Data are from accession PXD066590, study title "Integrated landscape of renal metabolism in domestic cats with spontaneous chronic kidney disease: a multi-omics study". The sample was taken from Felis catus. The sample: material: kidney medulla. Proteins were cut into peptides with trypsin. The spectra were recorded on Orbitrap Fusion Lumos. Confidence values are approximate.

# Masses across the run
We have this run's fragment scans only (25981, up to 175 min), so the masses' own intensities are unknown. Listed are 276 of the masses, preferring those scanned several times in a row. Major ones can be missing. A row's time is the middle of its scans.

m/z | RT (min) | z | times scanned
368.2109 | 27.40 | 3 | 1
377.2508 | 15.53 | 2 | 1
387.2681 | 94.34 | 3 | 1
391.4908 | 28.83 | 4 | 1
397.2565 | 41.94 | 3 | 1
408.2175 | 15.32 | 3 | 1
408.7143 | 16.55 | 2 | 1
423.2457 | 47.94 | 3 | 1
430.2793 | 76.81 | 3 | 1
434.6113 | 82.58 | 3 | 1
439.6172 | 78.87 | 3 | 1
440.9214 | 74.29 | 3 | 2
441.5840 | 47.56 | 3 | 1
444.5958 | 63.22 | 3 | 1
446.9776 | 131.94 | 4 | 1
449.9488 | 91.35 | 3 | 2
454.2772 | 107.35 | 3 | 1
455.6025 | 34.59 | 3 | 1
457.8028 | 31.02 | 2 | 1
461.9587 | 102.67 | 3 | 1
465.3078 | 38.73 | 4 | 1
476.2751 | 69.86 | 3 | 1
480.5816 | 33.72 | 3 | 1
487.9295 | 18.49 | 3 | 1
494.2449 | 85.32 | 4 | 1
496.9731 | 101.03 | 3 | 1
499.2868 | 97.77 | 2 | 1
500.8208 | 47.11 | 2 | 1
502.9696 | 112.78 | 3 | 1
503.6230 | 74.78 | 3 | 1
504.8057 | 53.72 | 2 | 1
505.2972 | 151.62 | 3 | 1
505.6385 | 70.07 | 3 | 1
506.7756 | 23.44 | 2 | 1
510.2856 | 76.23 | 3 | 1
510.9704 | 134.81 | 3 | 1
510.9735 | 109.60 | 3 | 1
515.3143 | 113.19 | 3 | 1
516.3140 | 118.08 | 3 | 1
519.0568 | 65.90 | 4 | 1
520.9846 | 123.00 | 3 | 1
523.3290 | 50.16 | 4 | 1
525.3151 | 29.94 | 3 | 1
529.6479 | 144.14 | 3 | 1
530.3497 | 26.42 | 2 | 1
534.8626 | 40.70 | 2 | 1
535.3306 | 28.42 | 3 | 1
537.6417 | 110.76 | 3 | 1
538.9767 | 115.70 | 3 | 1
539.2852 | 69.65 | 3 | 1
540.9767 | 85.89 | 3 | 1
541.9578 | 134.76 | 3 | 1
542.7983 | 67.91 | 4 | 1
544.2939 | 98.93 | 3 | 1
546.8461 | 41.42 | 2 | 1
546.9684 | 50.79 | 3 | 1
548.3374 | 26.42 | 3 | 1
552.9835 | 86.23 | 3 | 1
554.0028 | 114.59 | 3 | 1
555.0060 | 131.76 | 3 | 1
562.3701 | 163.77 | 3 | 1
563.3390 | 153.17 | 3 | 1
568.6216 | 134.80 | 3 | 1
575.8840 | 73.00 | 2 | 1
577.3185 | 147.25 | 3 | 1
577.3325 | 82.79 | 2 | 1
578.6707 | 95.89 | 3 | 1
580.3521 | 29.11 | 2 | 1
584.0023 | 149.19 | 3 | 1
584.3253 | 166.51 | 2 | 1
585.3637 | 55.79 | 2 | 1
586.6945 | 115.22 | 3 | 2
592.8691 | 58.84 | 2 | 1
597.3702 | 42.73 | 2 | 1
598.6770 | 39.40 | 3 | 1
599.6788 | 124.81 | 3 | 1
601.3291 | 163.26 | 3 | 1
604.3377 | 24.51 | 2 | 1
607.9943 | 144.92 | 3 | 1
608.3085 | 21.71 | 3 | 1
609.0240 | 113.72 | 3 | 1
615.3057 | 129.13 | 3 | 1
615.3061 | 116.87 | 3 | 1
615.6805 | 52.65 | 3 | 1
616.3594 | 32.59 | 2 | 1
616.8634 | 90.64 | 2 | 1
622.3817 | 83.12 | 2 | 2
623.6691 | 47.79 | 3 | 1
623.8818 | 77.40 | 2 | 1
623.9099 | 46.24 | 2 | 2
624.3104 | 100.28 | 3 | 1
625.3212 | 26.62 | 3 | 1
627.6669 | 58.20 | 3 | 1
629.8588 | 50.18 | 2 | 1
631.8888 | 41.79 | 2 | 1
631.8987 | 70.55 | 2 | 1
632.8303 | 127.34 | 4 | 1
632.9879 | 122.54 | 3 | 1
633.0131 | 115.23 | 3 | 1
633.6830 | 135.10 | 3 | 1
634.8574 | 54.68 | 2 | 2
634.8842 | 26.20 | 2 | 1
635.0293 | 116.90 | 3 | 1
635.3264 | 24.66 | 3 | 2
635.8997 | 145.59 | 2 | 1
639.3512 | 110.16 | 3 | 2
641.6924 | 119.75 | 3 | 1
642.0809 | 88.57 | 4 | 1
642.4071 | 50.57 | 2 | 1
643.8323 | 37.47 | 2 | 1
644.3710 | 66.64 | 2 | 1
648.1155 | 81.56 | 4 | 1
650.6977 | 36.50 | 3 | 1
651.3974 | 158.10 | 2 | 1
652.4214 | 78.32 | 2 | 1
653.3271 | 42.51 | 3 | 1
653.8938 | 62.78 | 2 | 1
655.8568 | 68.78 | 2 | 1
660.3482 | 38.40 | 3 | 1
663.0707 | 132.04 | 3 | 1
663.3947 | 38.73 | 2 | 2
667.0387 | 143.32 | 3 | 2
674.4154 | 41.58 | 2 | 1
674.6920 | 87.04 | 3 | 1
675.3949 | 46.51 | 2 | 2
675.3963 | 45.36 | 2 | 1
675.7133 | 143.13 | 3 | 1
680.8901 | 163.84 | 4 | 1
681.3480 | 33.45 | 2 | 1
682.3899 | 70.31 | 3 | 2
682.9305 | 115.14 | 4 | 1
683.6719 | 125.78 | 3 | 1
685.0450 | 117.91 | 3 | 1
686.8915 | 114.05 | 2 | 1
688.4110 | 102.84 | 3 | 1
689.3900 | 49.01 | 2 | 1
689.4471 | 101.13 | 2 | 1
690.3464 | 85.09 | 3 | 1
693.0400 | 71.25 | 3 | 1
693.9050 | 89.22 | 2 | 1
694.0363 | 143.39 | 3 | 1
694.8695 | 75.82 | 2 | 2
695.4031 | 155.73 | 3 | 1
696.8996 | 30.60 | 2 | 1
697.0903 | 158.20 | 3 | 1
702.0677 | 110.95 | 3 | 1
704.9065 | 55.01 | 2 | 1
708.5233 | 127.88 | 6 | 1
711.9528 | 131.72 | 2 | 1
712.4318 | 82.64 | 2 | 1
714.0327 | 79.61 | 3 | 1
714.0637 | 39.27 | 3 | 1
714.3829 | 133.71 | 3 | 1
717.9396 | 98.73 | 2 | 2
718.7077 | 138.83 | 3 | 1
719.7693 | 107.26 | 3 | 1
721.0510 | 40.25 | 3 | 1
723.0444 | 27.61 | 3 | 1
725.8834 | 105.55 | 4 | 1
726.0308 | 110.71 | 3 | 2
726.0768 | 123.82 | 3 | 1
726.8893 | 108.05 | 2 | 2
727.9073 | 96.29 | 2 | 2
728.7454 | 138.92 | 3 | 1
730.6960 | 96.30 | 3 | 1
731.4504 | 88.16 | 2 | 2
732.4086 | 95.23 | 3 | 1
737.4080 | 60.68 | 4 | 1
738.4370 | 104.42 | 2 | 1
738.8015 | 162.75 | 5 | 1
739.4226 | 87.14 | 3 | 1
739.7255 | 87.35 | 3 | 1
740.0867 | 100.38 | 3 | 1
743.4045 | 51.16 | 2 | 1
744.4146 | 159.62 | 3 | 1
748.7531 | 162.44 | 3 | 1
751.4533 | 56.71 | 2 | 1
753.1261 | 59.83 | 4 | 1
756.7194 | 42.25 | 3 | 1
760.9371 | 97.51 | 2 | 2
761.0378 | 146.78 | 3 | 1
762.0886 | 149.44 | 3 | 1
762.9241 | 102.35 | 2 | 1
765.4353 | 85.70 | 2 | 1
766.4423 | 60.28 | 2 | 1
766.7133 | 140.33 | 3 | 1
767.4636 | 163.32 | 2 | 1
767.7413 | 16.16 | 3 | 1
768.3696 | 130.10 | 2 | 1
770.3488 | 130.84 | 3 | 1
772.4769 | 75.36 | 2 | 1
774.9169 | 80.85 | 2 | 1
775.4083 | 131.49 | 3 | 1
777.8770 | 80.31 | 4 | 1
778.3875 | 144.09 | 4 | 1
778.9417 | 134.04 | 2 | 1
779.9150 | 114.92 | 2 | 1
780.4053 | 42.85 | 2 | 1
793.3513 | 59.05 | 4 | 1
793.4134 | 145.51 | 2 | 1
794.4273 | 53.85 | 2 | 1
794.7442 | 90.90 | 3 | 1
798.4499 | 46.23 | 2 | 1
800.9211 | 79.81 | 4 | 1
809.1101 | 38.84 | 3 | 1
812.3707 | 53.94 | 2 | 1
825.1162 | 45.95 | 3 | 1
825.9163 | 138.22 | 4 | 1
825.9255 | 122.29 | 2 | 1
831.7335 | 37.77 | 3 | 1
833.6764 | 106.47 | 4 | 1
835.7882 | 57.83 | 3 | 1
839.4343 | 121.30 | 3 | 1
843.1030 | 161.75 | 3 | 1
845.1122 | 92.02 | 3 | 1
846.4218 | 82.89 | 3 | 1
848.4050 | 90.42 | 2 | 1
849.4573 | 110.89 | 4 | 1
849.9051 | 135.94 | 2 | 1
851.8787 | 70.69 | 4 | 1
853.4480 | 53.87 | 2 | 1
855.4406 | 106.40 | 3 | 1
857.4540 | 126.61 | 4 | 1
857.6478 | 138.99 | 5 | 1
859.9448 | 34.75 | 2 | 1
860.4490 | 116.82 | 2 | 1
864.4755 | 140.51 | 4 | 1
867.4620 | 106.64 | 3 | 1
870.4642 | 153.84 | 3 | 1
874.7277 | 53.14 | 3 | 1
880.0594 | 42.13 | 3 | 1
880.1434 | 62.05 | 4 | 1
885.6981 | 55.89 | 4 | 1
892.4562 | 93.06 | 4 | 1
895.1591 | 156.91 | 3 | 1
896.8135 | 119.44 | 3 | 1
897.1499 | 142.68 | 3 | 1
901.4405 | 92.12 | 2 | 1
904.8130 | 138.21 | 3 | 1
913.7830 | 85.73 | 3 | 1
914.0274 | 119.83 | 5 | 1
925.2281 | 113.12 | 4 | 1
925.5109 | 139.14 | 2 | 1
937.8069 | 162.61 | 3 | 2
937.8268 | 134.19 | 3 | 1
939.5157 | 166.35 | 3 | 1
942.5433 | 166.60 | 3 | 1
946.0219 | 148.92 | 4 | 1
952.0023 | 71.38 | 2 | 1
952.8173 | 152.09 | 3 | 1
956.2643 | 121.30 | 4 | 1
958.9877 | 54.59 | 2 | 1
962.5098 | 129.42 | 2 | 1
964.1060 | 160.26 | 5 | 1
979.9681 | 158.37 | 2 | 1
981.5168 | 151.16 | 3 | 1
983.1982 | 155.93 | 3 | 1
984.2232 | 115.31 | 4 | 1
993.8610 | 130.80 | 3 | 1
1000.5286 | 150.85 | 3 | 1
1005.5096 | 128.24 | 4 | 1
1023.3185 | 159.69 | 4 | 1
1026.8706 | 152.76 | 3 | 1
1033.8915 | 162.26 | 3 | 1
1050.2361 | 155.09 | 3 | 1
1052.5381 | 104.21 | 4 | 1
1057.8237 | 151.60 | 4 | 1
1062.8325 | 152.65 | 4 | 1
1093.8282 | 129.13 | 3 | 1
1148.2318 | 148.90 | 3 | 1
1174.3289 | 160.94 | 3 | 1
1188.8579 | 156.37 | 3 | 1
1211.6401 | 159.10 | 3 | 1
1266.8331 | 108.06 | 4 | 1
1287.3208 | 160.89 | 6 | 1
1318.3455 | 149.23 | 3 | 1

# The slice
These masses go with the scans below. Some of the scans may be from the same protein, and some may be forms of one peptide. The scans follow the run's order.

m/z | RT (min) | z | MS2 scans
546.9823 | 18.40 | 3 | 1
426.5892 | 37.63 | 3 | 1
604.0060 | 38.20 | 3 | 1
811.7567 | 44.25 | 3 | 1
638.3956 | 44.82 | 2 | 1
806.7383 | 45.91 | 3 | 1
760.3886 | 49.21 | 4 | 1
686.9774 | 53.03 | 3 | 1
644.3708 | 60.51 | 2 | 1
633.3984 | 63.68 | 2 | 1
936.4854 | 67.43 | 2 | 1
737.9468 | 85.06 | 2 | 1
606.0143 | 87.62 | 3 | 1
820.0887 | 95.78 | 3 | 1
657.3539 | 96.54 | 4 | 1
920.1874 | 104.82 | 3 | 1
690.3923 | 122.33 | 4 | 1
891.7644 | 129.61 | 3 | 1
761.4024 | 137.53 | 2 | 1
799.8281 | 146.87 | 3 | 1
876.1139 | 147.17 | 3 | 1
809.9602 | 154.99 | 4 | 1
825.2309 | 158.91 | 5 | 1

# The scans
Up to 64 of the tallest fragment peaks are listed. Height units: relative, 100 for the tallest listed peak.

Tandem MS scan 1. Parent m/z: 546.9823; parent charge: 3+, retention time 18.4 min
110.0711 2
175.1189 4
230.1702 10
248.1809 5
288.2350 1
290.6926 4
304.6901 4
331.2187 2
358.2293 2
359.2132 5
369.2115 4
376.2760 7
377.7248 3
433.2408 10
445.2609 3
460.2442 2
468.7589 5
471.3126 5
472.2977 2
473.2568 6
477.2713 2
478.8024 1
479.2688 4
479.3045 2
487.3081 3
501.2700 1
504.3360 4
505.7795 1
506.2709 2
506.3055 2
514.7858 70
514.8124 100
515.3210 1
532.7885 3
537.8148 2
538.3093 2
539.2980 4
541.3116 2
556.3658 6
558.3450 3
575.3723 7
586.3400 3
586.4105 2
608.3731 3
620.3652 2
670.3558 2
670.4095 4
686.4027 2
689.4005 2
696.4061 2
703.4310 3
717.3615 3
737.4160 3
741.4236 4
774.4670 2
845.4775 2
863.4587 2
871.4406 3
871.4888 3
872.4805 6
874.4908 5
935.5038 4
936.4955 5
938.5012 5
Peak annotations:
  376.2760 y(1) +K[+229.1629]
  504.3360 y(2) +Q
  575.3723 y(3) +A
  703.4310 y(4) +Q
  774.4670 y(5) +A
  358.2293 b(1) +[+229.1629]-Q
  471.3126 b(2) +L
  608.3731 b(3) +H
  304.6901 b(3)(2+)
  737.4160 b(4) +E
  369.2115 b(4)(2+)
  433.2408 b(5)(2+) +Q
  468.7589 b(6)(2+) +A
  532.7885 b(7)(2+) +Q
  487.3081 y(2)-17
  558.3450 y(3)-17
  686.4027 y(4)-17
  460.2442 b(6)-17(2+)
  541.3116 p-17(3+)
  110.0711 immonium H
  230.1702 whole tag
Ranked matches: {"[+229.1629]-QLHEQAQAQK[+229.1629]": 0.99}
From: SH3 domain-containing protein (CTTN, A0ABI8AHT1)

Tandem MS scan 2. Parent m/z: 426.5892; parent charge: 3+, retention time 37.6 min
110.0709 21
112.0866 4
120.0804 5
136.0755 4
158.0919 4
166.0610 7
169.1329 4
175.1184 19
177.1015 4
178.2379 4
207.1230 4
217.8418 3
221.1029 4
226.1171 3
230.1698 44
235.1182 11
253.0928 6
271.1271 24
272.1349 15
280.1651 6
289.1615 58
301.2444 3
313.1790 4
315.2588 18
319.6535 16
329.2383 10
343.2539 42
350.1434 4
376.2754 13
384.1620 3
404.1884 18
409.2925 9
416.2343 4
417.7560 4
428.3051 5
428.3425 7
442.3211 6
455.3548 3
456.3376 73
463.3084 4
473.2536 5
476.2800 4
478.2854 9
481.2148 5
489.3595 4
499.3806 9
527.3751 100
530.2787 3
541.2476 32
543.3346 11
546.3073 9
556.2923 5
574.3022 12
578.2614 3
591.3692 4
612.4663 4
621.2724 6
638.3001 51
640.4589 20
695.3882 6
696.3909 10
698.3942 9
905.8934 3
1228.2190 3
Peak annotations:
  175.1184 y(1) +R
  289.1615 y(2) +N
  404.1884 y(3) +D
  541.2476 y(4) +H
  271.1271 y(4)(2+)
  638.3001 y(5) +P
  319.6535 y(5)(2+)
  343.2539 b(1) +[+229.1629]-I
  456.3376 b(2) +I
  527.3751 b(3) +A
  640.4589 b(4) +L
  158.0919 y(1)-17
  272.1349 y(2)-17
  621.2724 y(5)-17
  315.2588 a(1)
  428.3425 a(2)
  499.3806 a(3)
  612.4663 a(4)
  207.1230 int. PH-28
  235.1182 int. PH
  253.0928 int. HD
  350.1434 int. PHD
  110.0709 immonium H
  112.0866 immonium R-17
  230.1698 whole tag
Ranked matches: {"[+229.1629]-IIALPHDNR": 0.99}
From: WD repeat-containing protein 37 (WDR37, A0ABI7YR18)

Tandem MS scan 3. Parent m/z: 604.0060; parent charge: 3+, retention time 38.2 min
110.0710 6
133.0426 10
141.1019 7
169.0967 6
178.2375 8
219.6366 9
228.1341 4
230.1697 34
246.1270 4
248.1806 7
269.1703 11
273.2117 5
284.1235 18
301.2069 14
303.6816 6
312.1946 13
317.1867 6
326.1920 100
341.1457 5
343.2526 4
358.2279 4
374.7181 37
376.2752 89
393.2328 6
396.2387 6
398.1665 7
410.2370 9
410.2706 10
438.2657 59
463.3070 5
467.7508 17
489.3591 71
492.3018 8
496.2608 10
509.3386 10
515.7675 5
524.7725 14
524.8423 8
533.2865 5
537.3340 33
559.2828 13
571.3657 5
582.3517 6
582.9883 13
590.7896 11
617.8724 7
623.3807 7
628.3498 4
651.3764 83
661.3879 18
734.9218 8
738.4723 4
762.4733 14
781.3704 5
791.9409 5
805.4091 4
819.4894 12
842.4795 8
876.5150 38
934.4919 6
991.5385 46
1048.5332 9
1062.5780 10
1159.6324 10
Peak annotations:
  376.2752 y(1) +K[+229.1629]
  489.3591 y(2) +L
  762.4733 y(4) +C[+57.0215]L
  819.4894 y(5) +G
  876.5150 y(6) +G
  991.5385 y(7) +D
  1062.5780 y(8) +A
  1159.6324 y(9) +P
  301.2069 b(1) +[+229.1629]-A
  438.2657 b(2) +H
  219.6366 b(2)(2+)
  537.3340 b(3) +V
  269.1703 b(3)(2+)
  651.3764 b(4) +N
  326.1920 b(4)(2+)
  374.7181 b(5)(2+) +P
  410.2370 b(6)(2+) +A
  934.4919 b(7) +D
  467.7508 b(7)(2+)
  496.2608 b(8)(2+) +G
  1048.5332 b(9) +G
  524.7725 b(9)(2+)
  317.1867 b(4)-18(2+)
  515.7675 b(9)-18(2+)
  273.2117 a(1)
  410.2706 a(2)
  509.3386 a(3)
  623.3807 a(4)
  141.1019 int. PA-28
  169.0967 int. PA
  284.1235 int. PAD
  341.1457 int. PADG
  398.1665 int. NPAD
  110.0710 immonium H
  133.0426 immonium C(cam)
  230.1697 whole tag
Ranked matches: {"[+229.1629]-AHVNPADGGC[+57.0215]LLK[+229.1629]": 0.99}
From: Chromosome 11 open reading frame 54 (CD1H11orf54, A0ABI7XIT2)

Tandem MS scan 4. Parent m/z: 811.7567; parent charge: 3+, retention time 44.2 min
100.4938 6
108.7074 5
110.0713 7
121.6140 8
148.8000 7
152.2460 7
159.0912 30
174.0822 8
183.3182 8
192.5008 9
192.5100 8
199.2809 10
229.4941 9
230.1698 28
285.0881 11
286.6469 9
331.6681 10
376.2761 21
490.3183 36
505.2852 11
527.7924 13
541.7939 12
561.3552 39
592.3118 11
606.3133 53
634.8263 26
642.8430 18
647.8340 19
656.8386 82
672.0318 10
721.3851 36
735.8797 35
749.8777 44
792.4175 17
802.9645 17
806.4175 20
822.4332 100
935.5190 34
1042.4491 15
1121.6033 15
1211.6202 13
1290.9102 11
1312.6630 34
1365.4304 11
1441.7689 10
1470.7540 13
Peak annotations:
  376.2761 y(1) +K[+229.1629]
  490.3183 y(2) +N
  561.3552 y(3) +A
  721.3851 y(4) +C[+57.0215]
  822.4332 y(5) +T
  935.5190 y(6) +I
  1121.6033 y(7) +W
  541.7939 b(8)(2+)
  1211.6202 b(9) +E
  606.3133 b(9)(2+)
  1312.6630 b(10) +T
  656.8386 b(10)(2+)
  749.8777 b(11)(2+) +W
  806.4175 b(12)(2+) +I
  647.8340 b(10)-18(2+)
  159.0912 immonium W
  230.1698 whole tag
Ranked matches: {"[+229.1629]-QRPASPSEETWITC[+57.0215]ANK[+229.1629]": 0.98}
From: SRCR domain-containing protein (CD163, A0ABI7XY34)

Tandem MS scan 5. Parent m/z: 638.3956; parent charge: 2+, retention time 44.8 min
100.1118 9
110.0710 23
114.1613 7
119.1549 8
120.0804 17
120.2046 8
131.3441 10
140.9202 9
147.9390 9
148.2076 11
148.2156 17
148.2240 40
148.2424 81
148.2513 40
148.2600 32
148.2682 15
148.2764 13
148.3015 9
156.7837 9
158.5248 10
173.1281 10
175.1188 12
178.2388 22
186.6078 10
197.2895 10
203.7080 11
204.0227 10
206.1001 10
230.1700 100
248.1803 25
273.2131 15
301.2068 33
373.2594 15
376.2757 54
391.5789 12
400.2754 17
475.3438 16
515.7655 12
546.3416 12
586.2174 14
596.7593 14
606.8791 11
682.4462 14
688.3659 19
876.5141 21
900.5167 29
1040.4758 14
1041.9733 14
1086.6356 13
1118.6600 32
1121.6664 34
Peak annotations:
  376.2757 y(1) +K[+229.1629]
  475.3438 y(2) +V
  876.5141 y(5) +C[+57.0215]QL
  301.2068 b(1) +[+229.1629]-A
  400.2754 b(2) +V
  688.3659 b(4) +C[+57.0215]Q
  900.5167 b(6) +LV
  273.2131 a(1)
  230.1700 whole tag
Ranked matches: {"[+229.1629]-AVC[+57.0215]QLVK[+229.1629]": 0.95}
From: WD repeat-containing protein 37 (WDR37, A0ABI7YR18)

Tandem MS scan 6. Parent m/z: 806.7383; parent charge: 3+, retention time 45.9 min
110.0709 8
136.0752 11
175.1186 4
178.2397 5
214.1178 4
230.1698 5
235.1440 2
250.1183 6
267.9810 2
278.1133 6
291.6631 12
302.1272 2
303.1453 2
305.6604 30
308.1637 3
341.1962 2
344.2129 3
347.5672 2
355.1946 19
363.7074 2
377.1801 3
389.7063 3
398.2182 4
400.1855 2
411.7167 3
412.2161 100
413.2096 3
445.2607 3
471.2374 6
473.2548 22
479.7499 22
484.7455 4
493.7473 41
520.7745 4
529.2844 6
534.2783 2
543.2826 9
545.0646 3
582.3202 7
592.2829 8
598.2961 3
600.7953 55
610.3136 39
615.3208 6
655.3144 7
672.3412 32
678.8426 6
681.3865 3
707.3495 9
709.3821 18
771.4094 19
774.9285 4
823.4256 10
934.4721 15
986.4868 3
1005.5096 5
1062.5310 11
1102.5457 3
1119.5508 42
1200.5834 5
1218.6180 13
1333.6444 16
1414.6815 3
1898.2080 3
Peak annotations:
  175.1186 y(1) +R
  615.3208 y(5)
  308.1637 y(5)(2+)
  672.3412 y(6) +G
  771.4094 y(7) +V
  934.4721 y(8) +Y
  1005.5096 y(9) +A
  1062.5310 y(10) +G
  1119.5508 y(11) +G
  1218.6180 y(12) +V
  1333.6444 y(13) +D
  344.2129 b(1) +[+229.1629]-N
  473.2548 b(2) +E
  610.3136 b(3) +H
  305.6604 b(3)(2+)
  709.3821 b(4) +V
  355.1946 b(4)(2+)
  823.4256 b(5) +N
  412.2161 b(5)(2+)
  986.4868 b(6) +Y
  493.7473 b(6)(2+)
  543.2826 b(7)(2+) +V
  1200.5834 b(8) +D
  600.7953 b(8)(2+)
  678.8426 b(10)(2+) +VG
  707.3495 b(11)(2+) +G
  598.2961 y(5)-17
  655.3144 y(6)-17
  484.7455 b(6)-18(2+)
  534.2783 b(7)-18(2+)
  592.2829 b(8)-17(2+)
  445.2607 a(2)
  582.3202 a(3)
  681.3865 a(4)
  214.1178 int. VN
  250.1183 int. NY-28
  278.1133 int. NY
  377.1801 int. VNY
  110.0709 immonium H
  136.0752 immonium Y
  230.1698 whole tag
Ranked matches: {"[+229.1629]-NEHVNYVDVGGAYVGPTQNR": 0.99}
From: Amine oxidase (MAOA, A0ABI7VTN5)

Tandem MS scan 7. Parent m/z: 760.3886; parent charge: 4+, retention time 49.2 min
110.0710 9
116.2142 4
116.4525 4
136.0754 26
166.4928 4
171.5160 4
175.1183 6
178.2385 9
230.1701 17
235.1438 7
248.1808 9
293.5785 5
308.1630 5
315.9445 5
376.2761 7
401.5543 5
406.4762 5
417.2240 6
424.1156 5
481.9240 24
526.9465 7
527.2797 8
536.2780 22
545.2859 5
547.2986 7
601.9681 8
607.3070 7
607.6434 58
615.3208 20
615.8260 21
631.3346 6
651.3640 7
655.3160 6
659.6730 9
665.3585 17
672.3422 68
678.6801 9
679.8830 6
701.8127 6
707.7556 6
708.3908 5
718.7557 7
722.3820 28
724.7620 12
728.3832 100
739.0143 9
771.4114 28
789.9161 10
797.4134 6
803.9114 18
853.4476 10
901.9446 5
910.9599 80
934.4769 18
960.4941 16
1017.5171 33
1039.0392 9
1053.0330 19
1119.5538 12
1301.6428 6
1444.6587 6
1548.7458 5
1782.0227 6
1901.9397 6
Relative to scan 6, this peptide measures about 620.33 Da heavier. Shared peaks include scan 6's y(1), y(5), y(5)(2+), y(6), y(7), y(8) and y(11). Moved by the same mass, divided by the ion's charge: scan 6's b(3)(2+) to 615.8260 (b(8)(2+) here), b(4)(2+) to 665.3585 (b(9)(2+) here), b(5)(2+) to 722.3820 (b(10)(2+) here), b(6)(2+) to 803.9114 (b(11)(2+) here), b(7)(2+) to 853.4476 (b(12)(2+) here).
Peak annotations:
  175.1183 y(1) +R
  417.2240 y(3) +QN
  615.3208 y(5) +PT
  308.1630 y(5)(2+)
  672.3422 y(6) +G
  771.4114 y(7) +V
  934.4769 y(8) +Y
  1119.5538 y(11) +GGA
  547.2986 b(7)(2+)
  615.8260 b(8)(2+) +H
  665.3585 b(9)(2+) +V
  722.3820 b(10)(2+) +N
  481.9240 b(10)(3+)
  803.9114 b(11)(2+) +Y
  536.2780 b(11)(3+)
  853.4476 b(12)(2+) +V
  910.9599 b(13)(2+) +D
  607.6434 b(13)(3+)
  960.4941 b(14)(2+) +V
  659.6730 b(15)(3+) +G
  1017.5171 b(16)(2+) +G
  678.6801 b(16)(3+)
  1053.0330 b(17)(2+) +A
  655.3160 y(6)-17
  607.3070 b(8)-17(2+)
  110.0710 immonium H
  136.0754 immonium Y
  230.1701 whole tag
Ranked matches: {"[+229.1629]-TYTVRNEHVNYVDVGGAYVGPTQNR": 0.99}
From: Amine oxidase (MAOA, A0ABI7VTN5)

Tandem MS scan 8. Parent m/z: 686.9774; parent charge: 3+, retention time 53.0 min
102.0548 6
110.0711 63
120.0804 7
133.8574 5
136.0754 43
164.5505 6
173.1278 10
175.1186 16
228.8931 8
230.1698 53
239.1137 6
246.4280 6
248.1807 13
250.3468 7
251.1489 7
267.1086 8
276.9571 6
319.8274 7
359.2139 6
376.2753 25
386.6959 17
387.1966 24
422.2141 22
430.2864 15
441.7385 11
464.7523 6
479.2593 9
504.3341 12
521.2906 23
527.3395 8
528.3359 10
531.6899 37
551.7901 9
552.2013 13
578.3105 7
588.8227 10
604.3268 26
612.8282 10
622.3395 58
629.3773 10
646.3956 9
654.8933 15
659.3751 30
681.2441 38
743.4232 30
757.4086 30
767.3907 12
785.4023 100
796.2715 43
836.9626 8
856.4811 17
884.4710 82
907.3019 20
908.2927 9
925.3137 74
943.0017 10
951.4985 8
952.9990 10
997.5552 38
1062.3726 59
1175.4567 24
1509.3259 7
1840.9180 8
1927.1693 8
Peak annotations:
  175.1186 y(1) +R
  552.2013 y(4) +C[+57.0215]C[+57.0215]G
  681.2441 y(5) +E
  796.2715 y(6) +D
  925.3137 y(7) +E
  1062.3726 y(8) +H
  531.6899 y(8)(2+)
  1175.4567 y(9) +L
  521.2906 b(3) +[+229.1629]-SGF
  622.3395 b(4) +T
  785.4023 b(5) +Y
  884.4710 b(6) +V
  997.5552 b(7) +L
  907.3019 y(7)-18
  908.2927 y(7)-17
  604.3268 b(4)-18
  767.3907 b(5)-18
  757.4086 a(5)
  856.4811 a(6)
  239.1137 int. HE-28
  251.1489 int. LH
  267.1086 int. HE
  479.2593 int. VLHE
  102.0548 immonium E
  110.0711 immonium H
  120.0804 immonium F
  136.0754 immonium Y
  230.1698 whole tag
Ranked matches: {"[+229.1629]-SGFTYVLHEDEC[+57.0215]C[+57.0215]GR": 0.99}
From: von Willebrand factor (VWF, A0ABI7ZWC1)

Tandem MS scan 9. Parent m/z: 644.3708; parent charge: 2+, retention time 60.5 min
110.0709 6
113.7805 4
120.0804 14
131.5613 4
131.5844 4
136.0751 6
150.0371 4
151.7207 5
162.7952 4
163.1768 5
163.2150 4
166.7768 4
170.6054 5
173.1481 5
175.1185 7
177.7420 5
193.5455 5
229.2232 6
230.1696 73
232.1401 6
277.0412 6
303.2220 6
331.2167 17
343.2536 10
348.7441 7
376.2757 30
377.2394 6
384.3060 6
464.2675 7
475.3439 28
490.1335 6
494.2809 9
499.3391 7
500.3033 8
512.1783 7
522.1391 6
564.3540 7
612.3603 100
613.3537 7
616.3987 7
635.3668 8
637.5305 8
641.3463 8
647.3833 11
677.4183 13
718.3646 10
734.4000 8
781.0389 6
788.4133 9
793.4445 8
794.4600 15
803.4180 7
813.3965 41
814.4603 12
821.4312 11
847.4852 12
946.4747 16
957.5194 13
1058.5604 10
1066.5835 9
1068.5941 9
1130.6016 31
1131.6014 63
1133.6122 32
Peak annotations:
  376.2757 y(1) +K[+229.1629]
  475.3439 y(2) +V
  794.4600 y(5) +FGD
  957.5194 y(6) +Y
  331.2167 b(1) +[+229.1629]-T
  494.2809 b(2) +Y
  641.3463 b(3) +F
  813.3965 b(5) +GD
  303.2220 a(1)
  613.3537 a(3)
  635.3668 p-18(2+)
  120.0804 immonium F
  136.0751 immonium Y
  230.1696 whole tag
Ranked matches: {"[+229.1629]-TYFGDVK[+229.1629]": 0.98}
From: Ectonucleoside triphosphate diphosphohydrolase 1 (ENTPD1, A0ABI7WXF9)

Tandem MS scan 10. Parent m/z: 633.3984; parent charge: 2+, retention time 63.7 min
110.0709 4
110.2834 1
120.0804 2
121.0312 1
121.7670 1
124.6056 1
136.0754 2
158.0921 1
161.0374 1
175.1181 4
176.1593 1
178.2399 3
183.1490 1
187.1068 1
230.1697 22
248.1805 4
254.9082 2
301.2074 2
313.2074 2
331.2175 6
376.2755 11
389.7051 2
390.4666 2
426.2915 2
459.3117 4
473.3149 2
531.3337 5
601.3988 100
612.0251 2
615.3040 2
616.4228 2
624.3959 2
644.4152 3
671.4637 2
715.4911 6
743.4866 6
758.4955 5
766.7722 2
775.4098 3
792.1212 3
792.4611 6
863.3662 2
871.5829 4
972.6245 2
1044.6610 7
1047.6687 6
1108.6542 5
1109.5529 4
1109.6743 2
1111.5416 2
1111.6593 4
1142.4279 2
Peak annotations:
  376.2755 y(1) +K[+229.1629]
  331.2175 b(1) +[+229.1629]-T
  531.3337 b(3) +IS
  644.4152 b(4) +L
  743.4866 b(5) +V
  459.3117 y(2)-64
  671.4637 y(4)-64
  758.4955 y(5)-64
  871.5829 y(6)-64
  426.2915 b(2)-18
  616.4228 a(4)
  715.4911 a(5)
  601.3988 p-64(2+)
  624.3959 p-18(2+)
  230.1697 whole tag
Ranked matches: {"[+229.1629]-TISLVM[+15.9949]K[+229.1629]": 0.90}
From: FAD/NAD(P)-binding domain-containing protein (CBLIF, A0ABI7X8H4)

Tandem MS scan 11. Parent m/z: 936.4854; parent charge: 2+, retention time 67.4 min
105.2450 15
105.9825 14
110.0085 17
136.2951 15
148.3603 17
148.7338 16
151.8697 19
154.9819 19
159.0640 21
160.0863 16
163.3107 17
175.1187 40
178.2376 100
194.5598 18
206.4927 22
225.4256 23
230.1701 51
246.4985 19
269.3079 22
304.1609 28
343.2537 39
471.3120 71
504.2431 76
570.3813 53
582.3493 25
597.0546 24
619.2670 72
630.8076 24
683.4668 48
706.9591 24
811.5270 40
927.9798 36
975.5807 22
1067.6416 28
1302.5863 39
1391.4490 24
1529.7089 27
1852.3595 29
Peak annotations:
  175.1187 y(1) +R
  304.1609 y(2) +E
  504.2431 y(4) +AE
  619.2670 y(5) +D
  1302.5863 y(11)
  1529.7089 y(13) +QV
  343.2537 b(1) +[+229.1629]-I
  471.3120 b(2) +Q
  570.3813 b(3) +V
  683.4668 b(4) +L
  811.5270 b(5) +Q
  1067.6416 b(7) +QQ
  927.9798 p-17(2+)
  230.1701 whole tag
Ranked matches: {"[+229.1629]-IQVLQQQADDAEER": 0.99}
From: Tropomyosin 3 (TPM3, A0ABI7ZJF8)

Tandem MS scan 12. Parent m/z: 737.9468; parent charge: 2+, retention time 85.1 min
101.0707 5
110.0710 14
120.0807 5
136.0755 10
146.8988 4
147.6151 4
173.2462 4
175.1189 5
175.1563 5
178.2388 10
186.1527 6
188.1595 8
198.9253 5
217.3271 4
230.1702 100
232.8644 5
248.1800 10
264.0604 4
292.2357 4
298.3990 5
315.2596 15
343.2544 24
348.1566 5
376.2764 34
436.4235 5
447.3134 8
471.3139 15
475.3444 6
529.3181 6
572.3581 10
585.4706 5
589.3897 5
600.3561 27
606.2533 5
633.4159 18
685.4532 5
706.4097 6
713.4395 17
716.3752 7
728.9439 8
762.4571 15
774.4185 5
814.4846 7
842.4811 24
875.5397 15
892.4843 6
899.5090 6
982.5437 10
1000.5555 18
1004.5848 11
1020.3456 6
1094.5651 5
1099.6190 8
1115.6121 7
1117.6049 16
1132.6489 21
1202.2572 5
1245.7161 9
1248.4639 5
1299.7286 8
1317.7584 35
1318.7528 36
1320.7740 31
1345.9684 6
Peak annotations:
  376.2764 y(1) +K[+229.1629]
  475.3444 y(2) +V
  633.4159 y(4) +GT
  762.4571 y(5) +E
  875.5397 y(6) +L
  1004.5848 y(7) +E
  1132.6489 y(8) +Q
  343.2544 b(1) +[+229.1629]-L
  471.3139 b(2) +Q
  600.3561 b(3) +E
  713.4395 b(4) +L
  842.4811 b(5) +E
  899.5090 b(6) +G
  1000.5555 b(7) +T
  1099.6190 b(8) +V
  1115.6121 y(8)-17
  982.5437 b(7)-18
  315.2596 a(1)
  572.3581 a(3)
  814.4846 a(5)
  728.9439 p-18(2+)
  101.0707 immonium Q
  230.1702 whole tag
Ranked matches: {"[+229.1629]-LQELEGTVK[+229.1629]": 0.99}
From: Myosin heavy chain 10 (MYH10, A0ABI7Z1Y0)

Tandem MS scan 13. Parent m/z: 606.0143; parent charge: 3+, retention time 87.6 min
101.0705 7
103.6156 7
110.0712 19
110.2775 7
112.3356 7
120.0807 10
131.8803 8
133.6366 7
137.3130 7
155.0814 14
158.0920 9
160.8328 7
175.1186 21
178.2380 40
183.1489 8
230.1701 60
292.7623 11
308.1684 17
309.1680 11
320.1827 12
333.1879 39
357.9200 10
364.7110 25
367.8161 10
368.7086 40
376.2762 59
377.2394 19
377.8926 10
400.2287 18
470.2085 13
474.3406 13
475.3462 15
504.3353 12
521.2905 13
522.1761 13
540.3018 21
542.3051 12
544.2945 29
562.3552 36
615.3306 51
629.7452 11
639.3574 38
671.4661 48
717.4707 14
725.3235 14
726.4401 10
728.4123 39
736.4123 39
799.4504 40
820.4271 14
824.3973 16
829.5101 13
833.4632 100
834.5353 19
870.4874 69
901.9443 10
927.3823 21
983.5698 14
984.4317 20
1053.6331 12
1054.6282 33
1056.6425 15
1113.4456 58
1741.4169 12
Peak annotations:
  175.1186 y(1) +R
  400.2287 y(4) +PAG
  542.3051 y(6) +AA
  639.3574 y(7) +P
  320.1827 y(7)(2+)
  736.4123 y(8) +P
  368.7086 y(8)(2+)
  833.4632 y(9) +P
  544.2945 b(3) +[+229.1629]-AQD
  615.3306 b(4) +A
  728.4123 b(5) +L
  799.4504 b(6) +A
  870.4874 b(7) +A
  983.5698 b(8) +L
  158.0920 y(1)-17
  101.0705 immonium Q
  230.1701 whole tag
Ranked matches: {"[+229.1629]-AQDALAALPPPAAPAGR": 0.99}
From: Cordon-bleu ubiquitin-like domain-containing protein (COBLL1, A0ABI7ZJ39)

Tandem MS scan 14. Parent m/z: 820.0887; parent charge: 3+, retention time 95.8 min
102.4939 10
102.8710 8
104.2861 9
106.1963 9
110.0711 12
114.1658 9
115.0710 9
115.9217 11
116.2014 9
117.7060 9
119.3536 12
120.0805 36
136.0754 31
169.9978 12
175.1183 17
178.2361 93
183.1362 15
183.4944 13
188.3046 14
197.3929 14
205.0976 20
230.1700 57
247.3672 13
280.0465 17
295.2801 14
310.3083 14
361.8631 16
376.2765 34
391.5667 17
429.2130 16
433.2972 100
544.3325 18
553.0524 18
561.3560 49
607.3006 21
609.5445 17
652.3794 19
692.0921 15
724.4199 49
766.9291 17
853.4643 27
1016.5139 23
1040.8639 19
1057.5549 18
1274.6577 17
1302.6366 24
Peak annotations:
  376.2765 y(1) +K[+229.1629]
  433.2972 y(2) +G
  561.3560 y(3) +Q
  724.4199 y(4) +Y
  853.4643 y(5) +E
  1057.5549 y(7) +GF
  205.0976 b(2) +FG
  1016.5139 b(9)
  1302.6366 b(12) +QSA
  544.3325 y(3)-17
  607.3006 b(11)-18(2+)
  1274.6577 a(12)
  120.0805 immonium F
  136.0754 immonium Y
  230.1700 whole tag
Ranked matches: {"FGVQVDRVDQSAVGFEYQGK[+229.1629]": 0.90}
From: SH3 domain-containing protein (CTTN, A0ABI8AHT1)

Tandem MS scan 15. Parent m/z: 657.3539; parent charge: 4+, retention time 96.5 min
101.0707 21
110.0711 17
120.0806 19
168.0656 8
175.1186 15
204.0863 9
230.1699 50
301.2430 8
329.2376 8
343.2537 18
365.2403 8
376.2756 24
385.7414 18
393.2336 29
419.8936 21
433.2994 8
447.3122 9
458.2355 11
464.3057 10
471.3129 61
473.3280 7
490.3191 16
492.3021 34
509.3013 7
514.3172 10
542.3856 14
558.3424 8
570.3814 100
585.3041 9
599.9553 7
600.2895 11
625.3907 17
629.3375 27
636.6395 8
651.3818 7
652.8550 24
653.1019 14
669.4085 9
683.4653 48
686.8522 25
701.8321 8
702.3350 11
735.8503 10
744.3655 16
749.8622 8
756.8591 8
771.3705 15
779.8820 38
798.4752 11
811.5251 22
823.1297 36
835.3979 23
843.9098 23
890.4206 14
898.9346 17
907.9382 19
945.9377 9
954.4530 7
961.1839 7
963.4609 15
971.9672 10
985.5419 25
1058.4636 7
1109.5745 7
Peak annotations:
  175.1186 y(1) +R
  629.3375 y(10)(2+)
  419.8936 y(10)(3+)
  686.8522 y(11)(2+) +D
  458.2355 y(11)(3+)
  744.3655 y(12)(2+) +D
  779.8820 y(13)(2+) +A
  843.9098 y(14)(2+) +Q
  907.9382 y(15)(2+) +Q
  971.9672 y(16)(2+) +Q
  343.2537 b(1) +[+229.1629]-I
  471.3129 b(2) +Q
  570.3814 b(3) +V
  683.4653 b(4) +L
  811.5251 b(5) +Q
  585.3041 y(9)-17(2+)
  735.8503 y(12)-17(2+)
  771.3705 y(13)-17(2+)
  835.3979 y(14)-17(2+)
  898.9346 y(15)-18(2+)
  963.4609 y(16)-17(2+)
  542.3856 a(3)
  101.0707 immonium Q
  230.1699 whole tag
Ranked matches: {"[+229.1629]-IQVLQQQADDAEERAERLQR selected as M+1": 0.99}
From: Tropomyosin 3 (TPM3, A0ABI7ZJF8)

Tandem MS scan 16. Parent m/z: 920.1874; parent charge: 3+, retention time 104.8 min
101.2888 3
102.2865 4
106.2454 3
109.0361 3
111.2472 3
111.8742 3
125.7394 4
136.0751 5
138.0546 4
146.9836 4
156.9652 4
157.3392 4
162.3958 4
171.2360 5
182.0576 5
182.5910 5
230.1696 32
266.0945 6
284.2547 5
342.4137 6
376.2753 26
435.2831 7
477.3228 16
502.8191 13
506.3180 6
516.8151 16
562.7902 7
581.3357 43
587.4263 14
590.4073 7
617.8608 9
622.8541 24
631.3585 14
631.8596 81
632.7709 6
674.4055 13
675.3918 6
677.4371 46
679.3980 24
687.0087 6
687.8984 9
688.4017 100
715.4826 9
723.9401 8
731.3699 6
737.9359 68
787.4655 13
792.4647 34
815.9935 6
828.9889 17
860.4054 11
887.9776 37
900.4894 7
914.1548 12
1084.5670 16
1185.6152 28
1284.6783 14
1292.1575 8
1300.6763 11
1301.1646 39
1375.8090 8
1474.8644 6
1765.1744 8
Peak annotations:
  376.2753 y(1) +K[+229.1629]
  477.3228 y(2) +T
  590.4073 y(3) +I
  677.4371 y(4) +S
  792.4647 y(5) +D
  1084.5670 y(7) +YE
  1185.6152 y(8) +T
  1284.6783 y(9) +V
  587.4263 b(1) +[+229.1629]-K[+229.1629]
  715.4826 b(2) +Q
  435.2831 b(4)(2+) +PG
  516.8151 b(5)(2+) +Y
  581.3357 b(6)(2+) +E
  631.8596 b(7)(2+) +T
  688.4017 b(8)(2+) +L
  1474.8644 b(9) +V
  737.9359 b(9)(2+)
  787.4655 b(10)(2+) +V
  622.8541 b(7)-18(2+)
  679.3980 b(8)-18(2+)
  828.9889 b(11)-18(2+)
  136.0751 immonium Y
  230.1696 whole tag
Ranked matches: {"[+229.1629]-K[+229.1629]QPGYETLVVTYEDSITK[+229.1629]": 0.99}
From: Enoyl-CoA delta isomerase 2 (ECI2, A0ABI8A1W1)

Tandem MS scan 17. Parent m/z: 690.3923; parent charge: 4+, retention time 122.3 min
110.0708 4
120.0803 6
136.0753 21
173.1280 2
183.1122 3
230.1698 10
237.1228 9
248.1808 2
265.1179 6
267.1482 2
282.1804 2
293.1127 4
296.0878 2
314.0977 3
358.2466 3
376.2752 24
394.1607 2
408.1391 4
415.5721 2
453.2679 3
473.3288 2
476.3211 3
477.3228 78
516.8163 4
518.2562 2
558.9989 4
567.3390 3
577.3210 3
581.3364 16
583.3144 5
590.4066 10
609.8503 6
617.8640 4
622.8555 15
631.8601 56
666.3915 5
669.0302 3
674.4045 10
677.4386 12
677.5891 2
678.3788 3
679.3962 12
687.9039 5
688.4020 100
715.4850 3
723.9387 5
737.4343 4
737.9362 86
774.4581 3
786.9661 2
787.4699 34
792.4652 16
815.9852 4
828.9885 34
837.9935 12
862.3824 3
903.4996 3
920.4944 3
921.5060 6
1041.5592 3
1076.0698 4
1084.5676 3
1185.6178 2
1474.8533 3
Same neutral mass as scan 16, in a different charge state, but 18 min later. Shared peaks include that scan's b(10)(2+), y(1), y(2), y(3), y(4), y(5), y(7) and y(8).
Peak annotations:
  376.2752 y(1) +K[+229.1629]
  477.3228 y(2) +T
  590.4066 y(3) +I
  677.4386 y(4) +S
  792.4652 y(5) +D
  921.5060 y(6) +E
  1084.5676 y(7) +Y
  1185.6178 y(8) +T
  715.4850 b(2) +[+229.1629]-K[+229.1629]Q
  358.2466 b(2)(2+)
  516.8163 b(5)(2+) +PGY
  581.3364 b(6)(2+) +E
  631.8601 b(7)(2+) +T
  688.4020 b(8)(2+) +L
  1474.8533 b(9) +V
  737.9362 b(9)(2+)
  787.4699 b(10)(2+) +V
  837.9935 b(11)(2+) +T
  1041.5592 b(14)(2+) +YED
  774.4581 y(5)-18
  903.4996 y(6)-18
  622.8555 b(7)-18(2+)
  679.3962 b(8)-18(2+)
  828.9885 b(11)-18(2+)
  1076.0698 b(15)-18(2+)
  237.1228 int. TY-28
  265.1179 int. TY
  293.1127 int. YE
  394.1607 int. YET
  408.1391 int. YED
  136.0753 immonium Y
  230.1698 whole tag
Ranked matches: {"[+229.1629]-K[+229.1629]QPGYETLVVTYEDSITK[+229.1629]": 0.99}
From: Enoyl-CoA delta isomerase 2 (ECI2, A0ABI8A1W1)

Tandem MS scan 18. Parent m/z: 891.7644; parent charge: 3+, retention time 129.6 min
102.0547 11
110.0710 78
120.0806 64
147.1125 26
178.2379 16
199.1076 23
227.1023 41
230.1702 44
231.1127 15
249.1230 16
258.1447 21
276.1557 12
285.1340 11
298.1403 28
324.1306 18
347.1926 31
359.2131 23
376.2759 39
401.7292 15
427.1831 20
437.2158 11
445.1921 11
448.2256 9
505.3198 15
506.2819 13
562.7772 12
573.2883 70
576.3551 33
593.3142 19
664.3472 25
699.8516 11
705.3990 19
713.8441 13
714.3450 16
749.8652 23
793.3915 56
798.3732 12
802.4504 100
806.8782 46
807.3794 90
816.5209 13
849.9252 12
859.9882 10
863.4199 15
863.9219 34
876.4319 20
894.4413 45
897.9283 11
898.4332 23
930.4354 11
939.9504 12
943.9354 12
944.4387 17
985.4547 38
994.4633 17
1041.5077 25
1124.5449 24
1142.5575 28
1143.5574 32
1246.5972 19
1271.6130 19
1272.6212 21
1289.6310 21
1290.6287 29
Peak annotations: no ion series assigned
Ranked matches: no confident match

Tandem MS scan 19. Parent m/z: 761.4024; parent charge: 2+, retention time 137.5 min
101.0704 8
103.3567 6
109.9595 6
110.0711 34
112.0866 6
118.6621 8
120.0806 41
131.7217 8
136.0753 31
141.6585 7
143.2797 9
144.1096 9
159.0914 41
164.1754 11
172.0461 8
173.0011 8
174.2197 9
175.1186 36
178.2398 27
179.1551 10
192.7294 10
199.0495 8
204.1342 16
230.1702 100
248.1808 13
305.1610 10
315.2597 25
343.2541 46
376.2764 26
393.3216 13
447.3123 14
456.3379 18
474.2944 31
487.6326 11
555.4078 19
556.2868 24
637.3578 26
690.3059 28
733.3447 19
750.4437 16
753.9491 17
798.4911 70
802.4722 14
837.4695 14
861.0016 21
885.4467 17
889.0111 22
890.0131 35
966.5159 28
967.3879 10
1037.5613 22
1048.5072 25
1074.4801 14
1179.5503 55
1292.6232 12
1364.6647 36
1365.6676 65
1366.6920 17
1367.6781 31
Peak annotations:
  175.1186 y(1) +R
  556.2868 y(4) +AYF
  885.4467 y(7) +LSE
  1048.5072 y(8) +Y
  1179.5503 y(9) +M
  343.2541 b(1) +[+229.1629]-I
  474.2944 b(2) +M
  637.3578 b(3) +Y
  750.4437 b(4) +L
  837.4695 b(5) +S
  966.5159 b(6) +E
  1037.5613 b(7) +A
  305.1610 y(2)-17
  315.2597 a(1)
  112.0866 immonium R-17
  120.0806 immonium F
  136.0753 immonium Y
  230.1702 whole tag
Ranked matches: {"[+229.1629]-IMYLSEAYFR": 0.99}
From: FAD/NAD(P)-binding domain-containing protein (CBLIF, A0ABI7X8H4)

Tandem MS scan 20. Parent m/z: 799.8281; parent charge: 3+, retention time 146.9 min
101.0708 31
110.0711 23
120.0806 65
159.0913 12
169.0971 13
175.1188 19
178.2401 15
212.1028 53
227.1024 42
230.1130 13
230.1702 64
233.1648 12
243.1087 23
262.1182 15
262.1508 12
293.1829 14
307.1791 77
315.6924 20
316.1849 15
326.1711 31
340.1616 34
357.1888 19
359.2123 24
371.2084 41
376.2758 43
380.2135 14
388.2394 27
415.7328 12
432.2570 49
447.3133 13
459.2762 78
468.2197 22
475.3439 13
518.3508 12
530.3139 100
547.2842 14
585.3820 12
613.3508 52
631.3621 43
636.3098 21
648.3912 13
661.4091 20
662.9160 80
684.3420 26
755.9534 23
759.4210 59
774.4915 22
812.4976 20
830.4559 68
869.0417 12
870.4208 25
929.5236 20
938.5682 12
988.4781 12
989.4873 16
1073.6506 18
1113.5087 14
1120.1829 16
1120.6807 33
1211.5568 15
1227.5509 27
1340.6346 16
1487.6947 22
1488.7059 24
Peak annotations:
  376.2758 y(1) +K[+229.1629]
  475.3439 y(2) +V
  661.4091 y(4) +GE
  774.4915 y(5) +L
  1073.6506 y(7) +WI
  359.2123 b(1) +[+229.1629]-E
  585.3820 b(3) +IL
  662.9160 b(8)(2+)
  755.9534 b(9)(2+) +W
  812.4976 b(10)(2+) +I
  869.0417 b(11)(2+) +L
  159.0913 immonium W
  230.1702 whole tag
Ranked matches: {"[+229.1629]-EILLK[+229.1629]GPDWILGEVK[+229.1629]": 0.99}
From: NADH dehydrogenase [ubiquinone] flavoprotein 1, mitochondrial (NDUFV1, A0ABI7YUI9)

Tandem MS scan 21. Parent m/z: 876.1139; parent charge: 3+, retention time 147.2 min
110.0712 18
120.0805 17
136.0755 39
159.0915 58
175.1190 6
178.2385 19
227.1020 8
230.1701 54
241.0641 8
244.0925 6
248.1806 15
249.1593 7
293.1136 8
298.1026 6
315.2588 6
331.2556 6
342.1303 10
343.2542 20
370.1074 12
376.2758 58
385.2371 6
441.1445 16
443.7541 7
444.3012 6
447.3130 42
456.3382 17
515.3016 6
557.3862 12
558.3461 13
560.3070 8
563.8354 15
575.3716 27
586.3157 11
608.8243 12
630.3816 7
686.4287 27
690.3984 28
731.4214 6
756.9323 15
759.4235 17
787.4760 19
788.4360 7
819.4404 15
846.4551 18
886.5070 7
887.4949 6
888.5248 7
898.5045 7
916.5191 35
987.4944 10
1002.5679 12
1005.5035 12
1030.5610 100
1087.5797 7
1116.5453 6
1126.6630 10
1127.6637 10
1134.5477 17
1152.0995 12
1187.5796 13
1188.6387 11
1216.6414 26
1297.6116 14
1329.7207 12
Peak annotations:
  376.2758 y(1) +K[+229.1629]
  447.3130 y(2) +A
  575.3716 y(3) +Q
  690.3984 y(4) +D
  819.4404 y(5) +E
  1005.5035 y(7) +EG
  1134.5477 y(8) +E
  1297.6116 y(9) +Y
  343.2542 b(1) +[+229.1629]-L
  456.3382 b(2) +L
  557.3862 b(3) +T
  686.4287 b(4) +E
  787.4760 b(5) +T
  916.5191 b(6) +E
  1030.5610 b(7) +N
  1216.6414 b(8) +W
  1329.7207 b(9) +L
  558.3461 y(3)-17
  987.4944 y(7)-18
  1116.5453 y(8)-18
  898.5045 b(6)-18
  315.2588 a(1)
  888.5248 a(6)
  1002.5679 a(7)
  1188.6387 a(8)
  244.0925 int. EN
  293.1136 int. YE
  136.0755 immonium Y
  159.0915 immonium W
  230.1701 whole tag
Ranked matches: {"[+229.1629]-LLTETENWLYEEGEDQAK[+229.1629]": 0.99}
From: Heat shock protein 105 kDa (HSPA4L, A0ABI7YCK3)

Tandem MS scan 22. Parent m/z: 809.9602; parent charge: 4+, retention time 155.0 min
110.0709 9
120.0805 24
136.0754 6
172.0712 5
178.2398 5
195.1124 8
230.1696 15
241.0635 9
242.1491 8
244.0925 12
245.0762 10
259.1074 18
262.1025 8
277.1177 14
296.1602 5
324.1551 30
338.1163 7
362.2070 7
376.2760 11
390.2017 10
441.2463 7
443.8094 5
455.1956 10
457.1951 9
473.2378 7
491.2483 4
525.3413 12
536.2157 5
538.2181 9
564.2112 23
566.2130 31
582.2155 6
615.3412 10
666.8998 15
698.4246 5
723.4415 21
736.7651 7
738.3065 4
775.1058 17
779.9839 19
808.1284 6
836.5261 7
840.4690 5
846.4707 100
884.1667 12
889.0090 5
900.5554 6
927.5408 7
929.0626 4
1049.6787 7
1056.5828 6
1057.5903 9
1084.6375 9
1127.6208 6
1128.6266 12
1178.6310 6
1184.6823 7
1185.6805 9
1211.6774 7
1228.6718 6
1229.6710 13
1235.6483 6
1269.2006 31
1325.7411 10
Peak annotations:
  262.1025 y(2) +QD
  443.8094 b(4)(2+)
  1049.6787 b(5) +Y
  525.3413 b(5)(2+)
  666.8998 b(8)(2+) +PGE
  723.4415 b(9)(2+) +L
  779.9839 b(10)(2+) +L
  836.5261 b(11)(2+) +L
  900.5554 b(12)(2+) +Q
  929.0626 b(13)(2+) +G
  698.4246 b(15)(3+) +VH
  736.7651 b(16)(3+) +D
  775.1058 b(17)(3+) +D
  808.1284 b(18)(3+) +V
  1269.2006 b(19)(2+) +D
  846.4707 b(19)(3+)
  1325.7411 b(20)(2+) +I
  884.1667 b(20)(3+)
  244.0925 y(2)-18
  245.0762 y(2)-17
  242.1491 int. LQ
  110.0709 immonium H
  136.0754 immonium Y
  230.1696 whole tag
Ranked matches: {"[+229.1629]-K[+229.1629]VVTYPGELLLQGVHDDVDIVLLQD": 0.99}
From: Costars family protein ABRACL (ABRACL, A0ABI7X2B7)

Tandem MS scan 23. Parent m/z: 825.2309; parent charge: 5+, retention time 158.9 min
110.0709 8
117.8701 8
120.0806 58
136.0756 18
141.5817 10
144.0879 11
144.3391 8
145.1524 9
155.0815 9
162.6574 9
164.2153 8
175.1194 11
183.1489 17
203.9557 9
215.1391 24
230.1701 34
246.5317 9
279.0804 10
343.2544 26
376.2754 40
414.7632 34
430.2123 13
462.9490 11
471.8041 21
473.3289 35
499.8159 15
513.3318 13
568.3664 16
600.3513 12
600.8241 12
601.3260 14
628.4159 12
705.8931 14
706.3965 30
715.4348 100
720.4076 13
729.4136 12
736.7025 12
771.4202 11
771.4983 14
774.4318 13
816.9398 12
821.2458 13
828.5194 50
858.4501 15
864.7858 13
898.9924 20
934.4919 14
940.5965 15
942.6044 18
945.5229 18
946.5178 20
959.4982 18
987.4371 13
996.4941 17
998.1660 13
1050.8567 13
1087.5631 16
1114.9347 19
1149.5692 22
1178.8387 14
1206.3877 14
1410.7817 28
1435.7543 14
Peak annotations:
  376.2754 y(1) +K[+229.1629]
  513.3318 y(2) +H
  729.4136 y(4) +SE
  858.4501 y(5) +E
  959.4982 y(6) +T
  1087.5631 y(7) +Q
  600.8241 y(8)(2+) +I
  1410.7817 y(10) +PI
  705.8931 y(10)(2+)
  771.4202 y(11)(2+) +M
  343.2544 b(1) +[+229.1629]-L
  568.3664 b(4) +PGA
  715.4348 b(5) +F
  828.5194 b(6) +I
  430.2123 int. GPFQ
  110.0709 immonium H
  120.0806 immonium F
  230.1701 whole tag
  601.3260 y(8)(2+) 13C
Ranked matches: {"[+229.1629]-LPGAFILGAGAGPFQTVGFNC[+57.0215]EFMPIIQTESEHK[+229.1629]": 0.90}
From: Chromosome 11 open reading frame 54 (CD1H11orf54, A0ABI7XIT2)

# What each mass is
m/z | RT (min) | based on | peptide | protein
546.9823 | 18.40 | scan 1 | [+229.1629]-QLHEQAQAQK[+229.1629] | CTTN
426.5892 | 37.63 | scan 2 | [+229.1629]-IIALPHDNR | WDR37
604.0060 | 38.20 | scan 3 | [+229.1629]-AHVNPADGGC[+57.0215]LLK[+229.1629] | CD1H11orf54
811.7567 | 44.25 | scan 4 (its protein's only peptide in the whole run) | [+229.1629]-QRPASPSEETWITC[+57.0215]ANK[+229.1629] | CD163 (rests on one peptide)
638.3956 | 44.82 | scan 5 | [+229.1629]-AVC[+57.0215]QLVK[+229.1629] | WDR37
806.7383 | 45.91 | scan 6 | [+229.1629]-NEHVNYVDVGGAYVGPTQNR | MAOA
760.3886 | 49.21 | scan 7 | [+229.1629]-TYTVRNEHVNYVDVGGAYVGPTQNR | MAOA
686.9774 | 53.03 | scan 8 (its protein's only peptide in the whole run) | [+229.1629]-SGFTYVLHEDEC[+57.0215]C[+57.0215]GR | VWF (rests on one peptide)
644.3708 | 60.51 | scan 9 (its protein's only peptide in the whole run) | [+229.1629]-TYFGDVK[+229.1629] | ENTPD1 (rests on one peptide)
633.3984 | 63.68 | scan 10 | [+229.1629]-TISLVM[+15.9949]K[+229.1629] | CBLIF
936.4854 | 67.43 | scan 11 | [+229.1629]-IQVLQQQADDAEER | TPM3
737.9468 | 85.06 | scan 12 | [+229.1629]-LQELEGTVK[+229.1629] | MYH10
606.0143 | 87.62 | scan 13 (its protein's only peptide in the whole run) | [+229.1629]-AQDALAALPPPAAPAGR | COBLL1 (rests on one peptide)
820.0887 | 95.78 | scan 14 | FGVQVDRVDQSAVGFEYQGK[+229.1629] | CTTN
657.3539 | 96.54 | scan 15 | [+229.1629]-IQVLQQQADDAEERAERLQR selected as M+1 | TPM3
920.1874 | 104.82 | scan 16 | [+229.1629]-K[+229.1629]QPGYETLVVTYEDSITK[+229.1629] | ECI2
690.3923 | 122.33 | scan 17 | [+229.1629]-K[+229.1629]QPGYETLVVTYEDSITK[+229.1629] | ECI2
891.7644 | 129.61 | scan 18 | unassigned | -
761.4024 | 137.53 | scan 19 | [+229.1629]-IMYLSEAYFR | CBLIF
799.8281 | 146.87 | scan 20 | [+229.1629]-EILLK[+229.1629]GPDWILGEVK[+229.1629] | NDUFV1
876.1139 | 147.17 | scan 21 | [+229.1629]-LLTETENWLYEEGEDQAK[+229.1629] | HSPA4L
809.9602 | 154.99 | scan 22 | [+229.1629]-K[+229.1629]VVTYPGELLLQGVHDDVDIVLLQD | ABRACL
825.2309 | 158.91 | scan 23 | [+229.1629]-LPGAFILGAGAGPFQTVGFNC[+57.0215]EFMPIIQTESEHK[+229.1629] | CD1H11orf54

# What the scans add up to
- Scans 1 and 14: 2 peptides of SH3 domain-containing protein (CTTN, A0ABI8AHT1). These scans cover residues 208-227 and 436-445 of its 585 residues.
- Scans 2 and 5: 2 peptides of WD repeat-containing protein 37 (WDR37, A0ABI7YR18). These scans cover residues 233-239 and 513-521 of its 562 residues.
- Scans 3 and 23: 2 peptides of Chromosome 11 open reading frame 54 (CD1H11orf54, A0ABI7XIT2). These scans cover residues 72-105 and 114-126 of its 298 residues.
- Scans 6 and 7: 2 peptides of Amine oxidase (MAOA, A0ABI7VTN5). These scans cover residues 651-675 of its 1126 residues.
- Scans 10 and 19: 2 peptides of FAD/NAD(P)-binding domain-containing protein (CBLIF, A0ABI7X8H4). These scans cover residues 285-294 and 436-442 of its 527 residues.
- Scans 11 and 15: 2 peptides of Tropomyosin 3 (TPM3, A0ABI7ZJF8). These scans cover residues 14-33 of its 248 residues.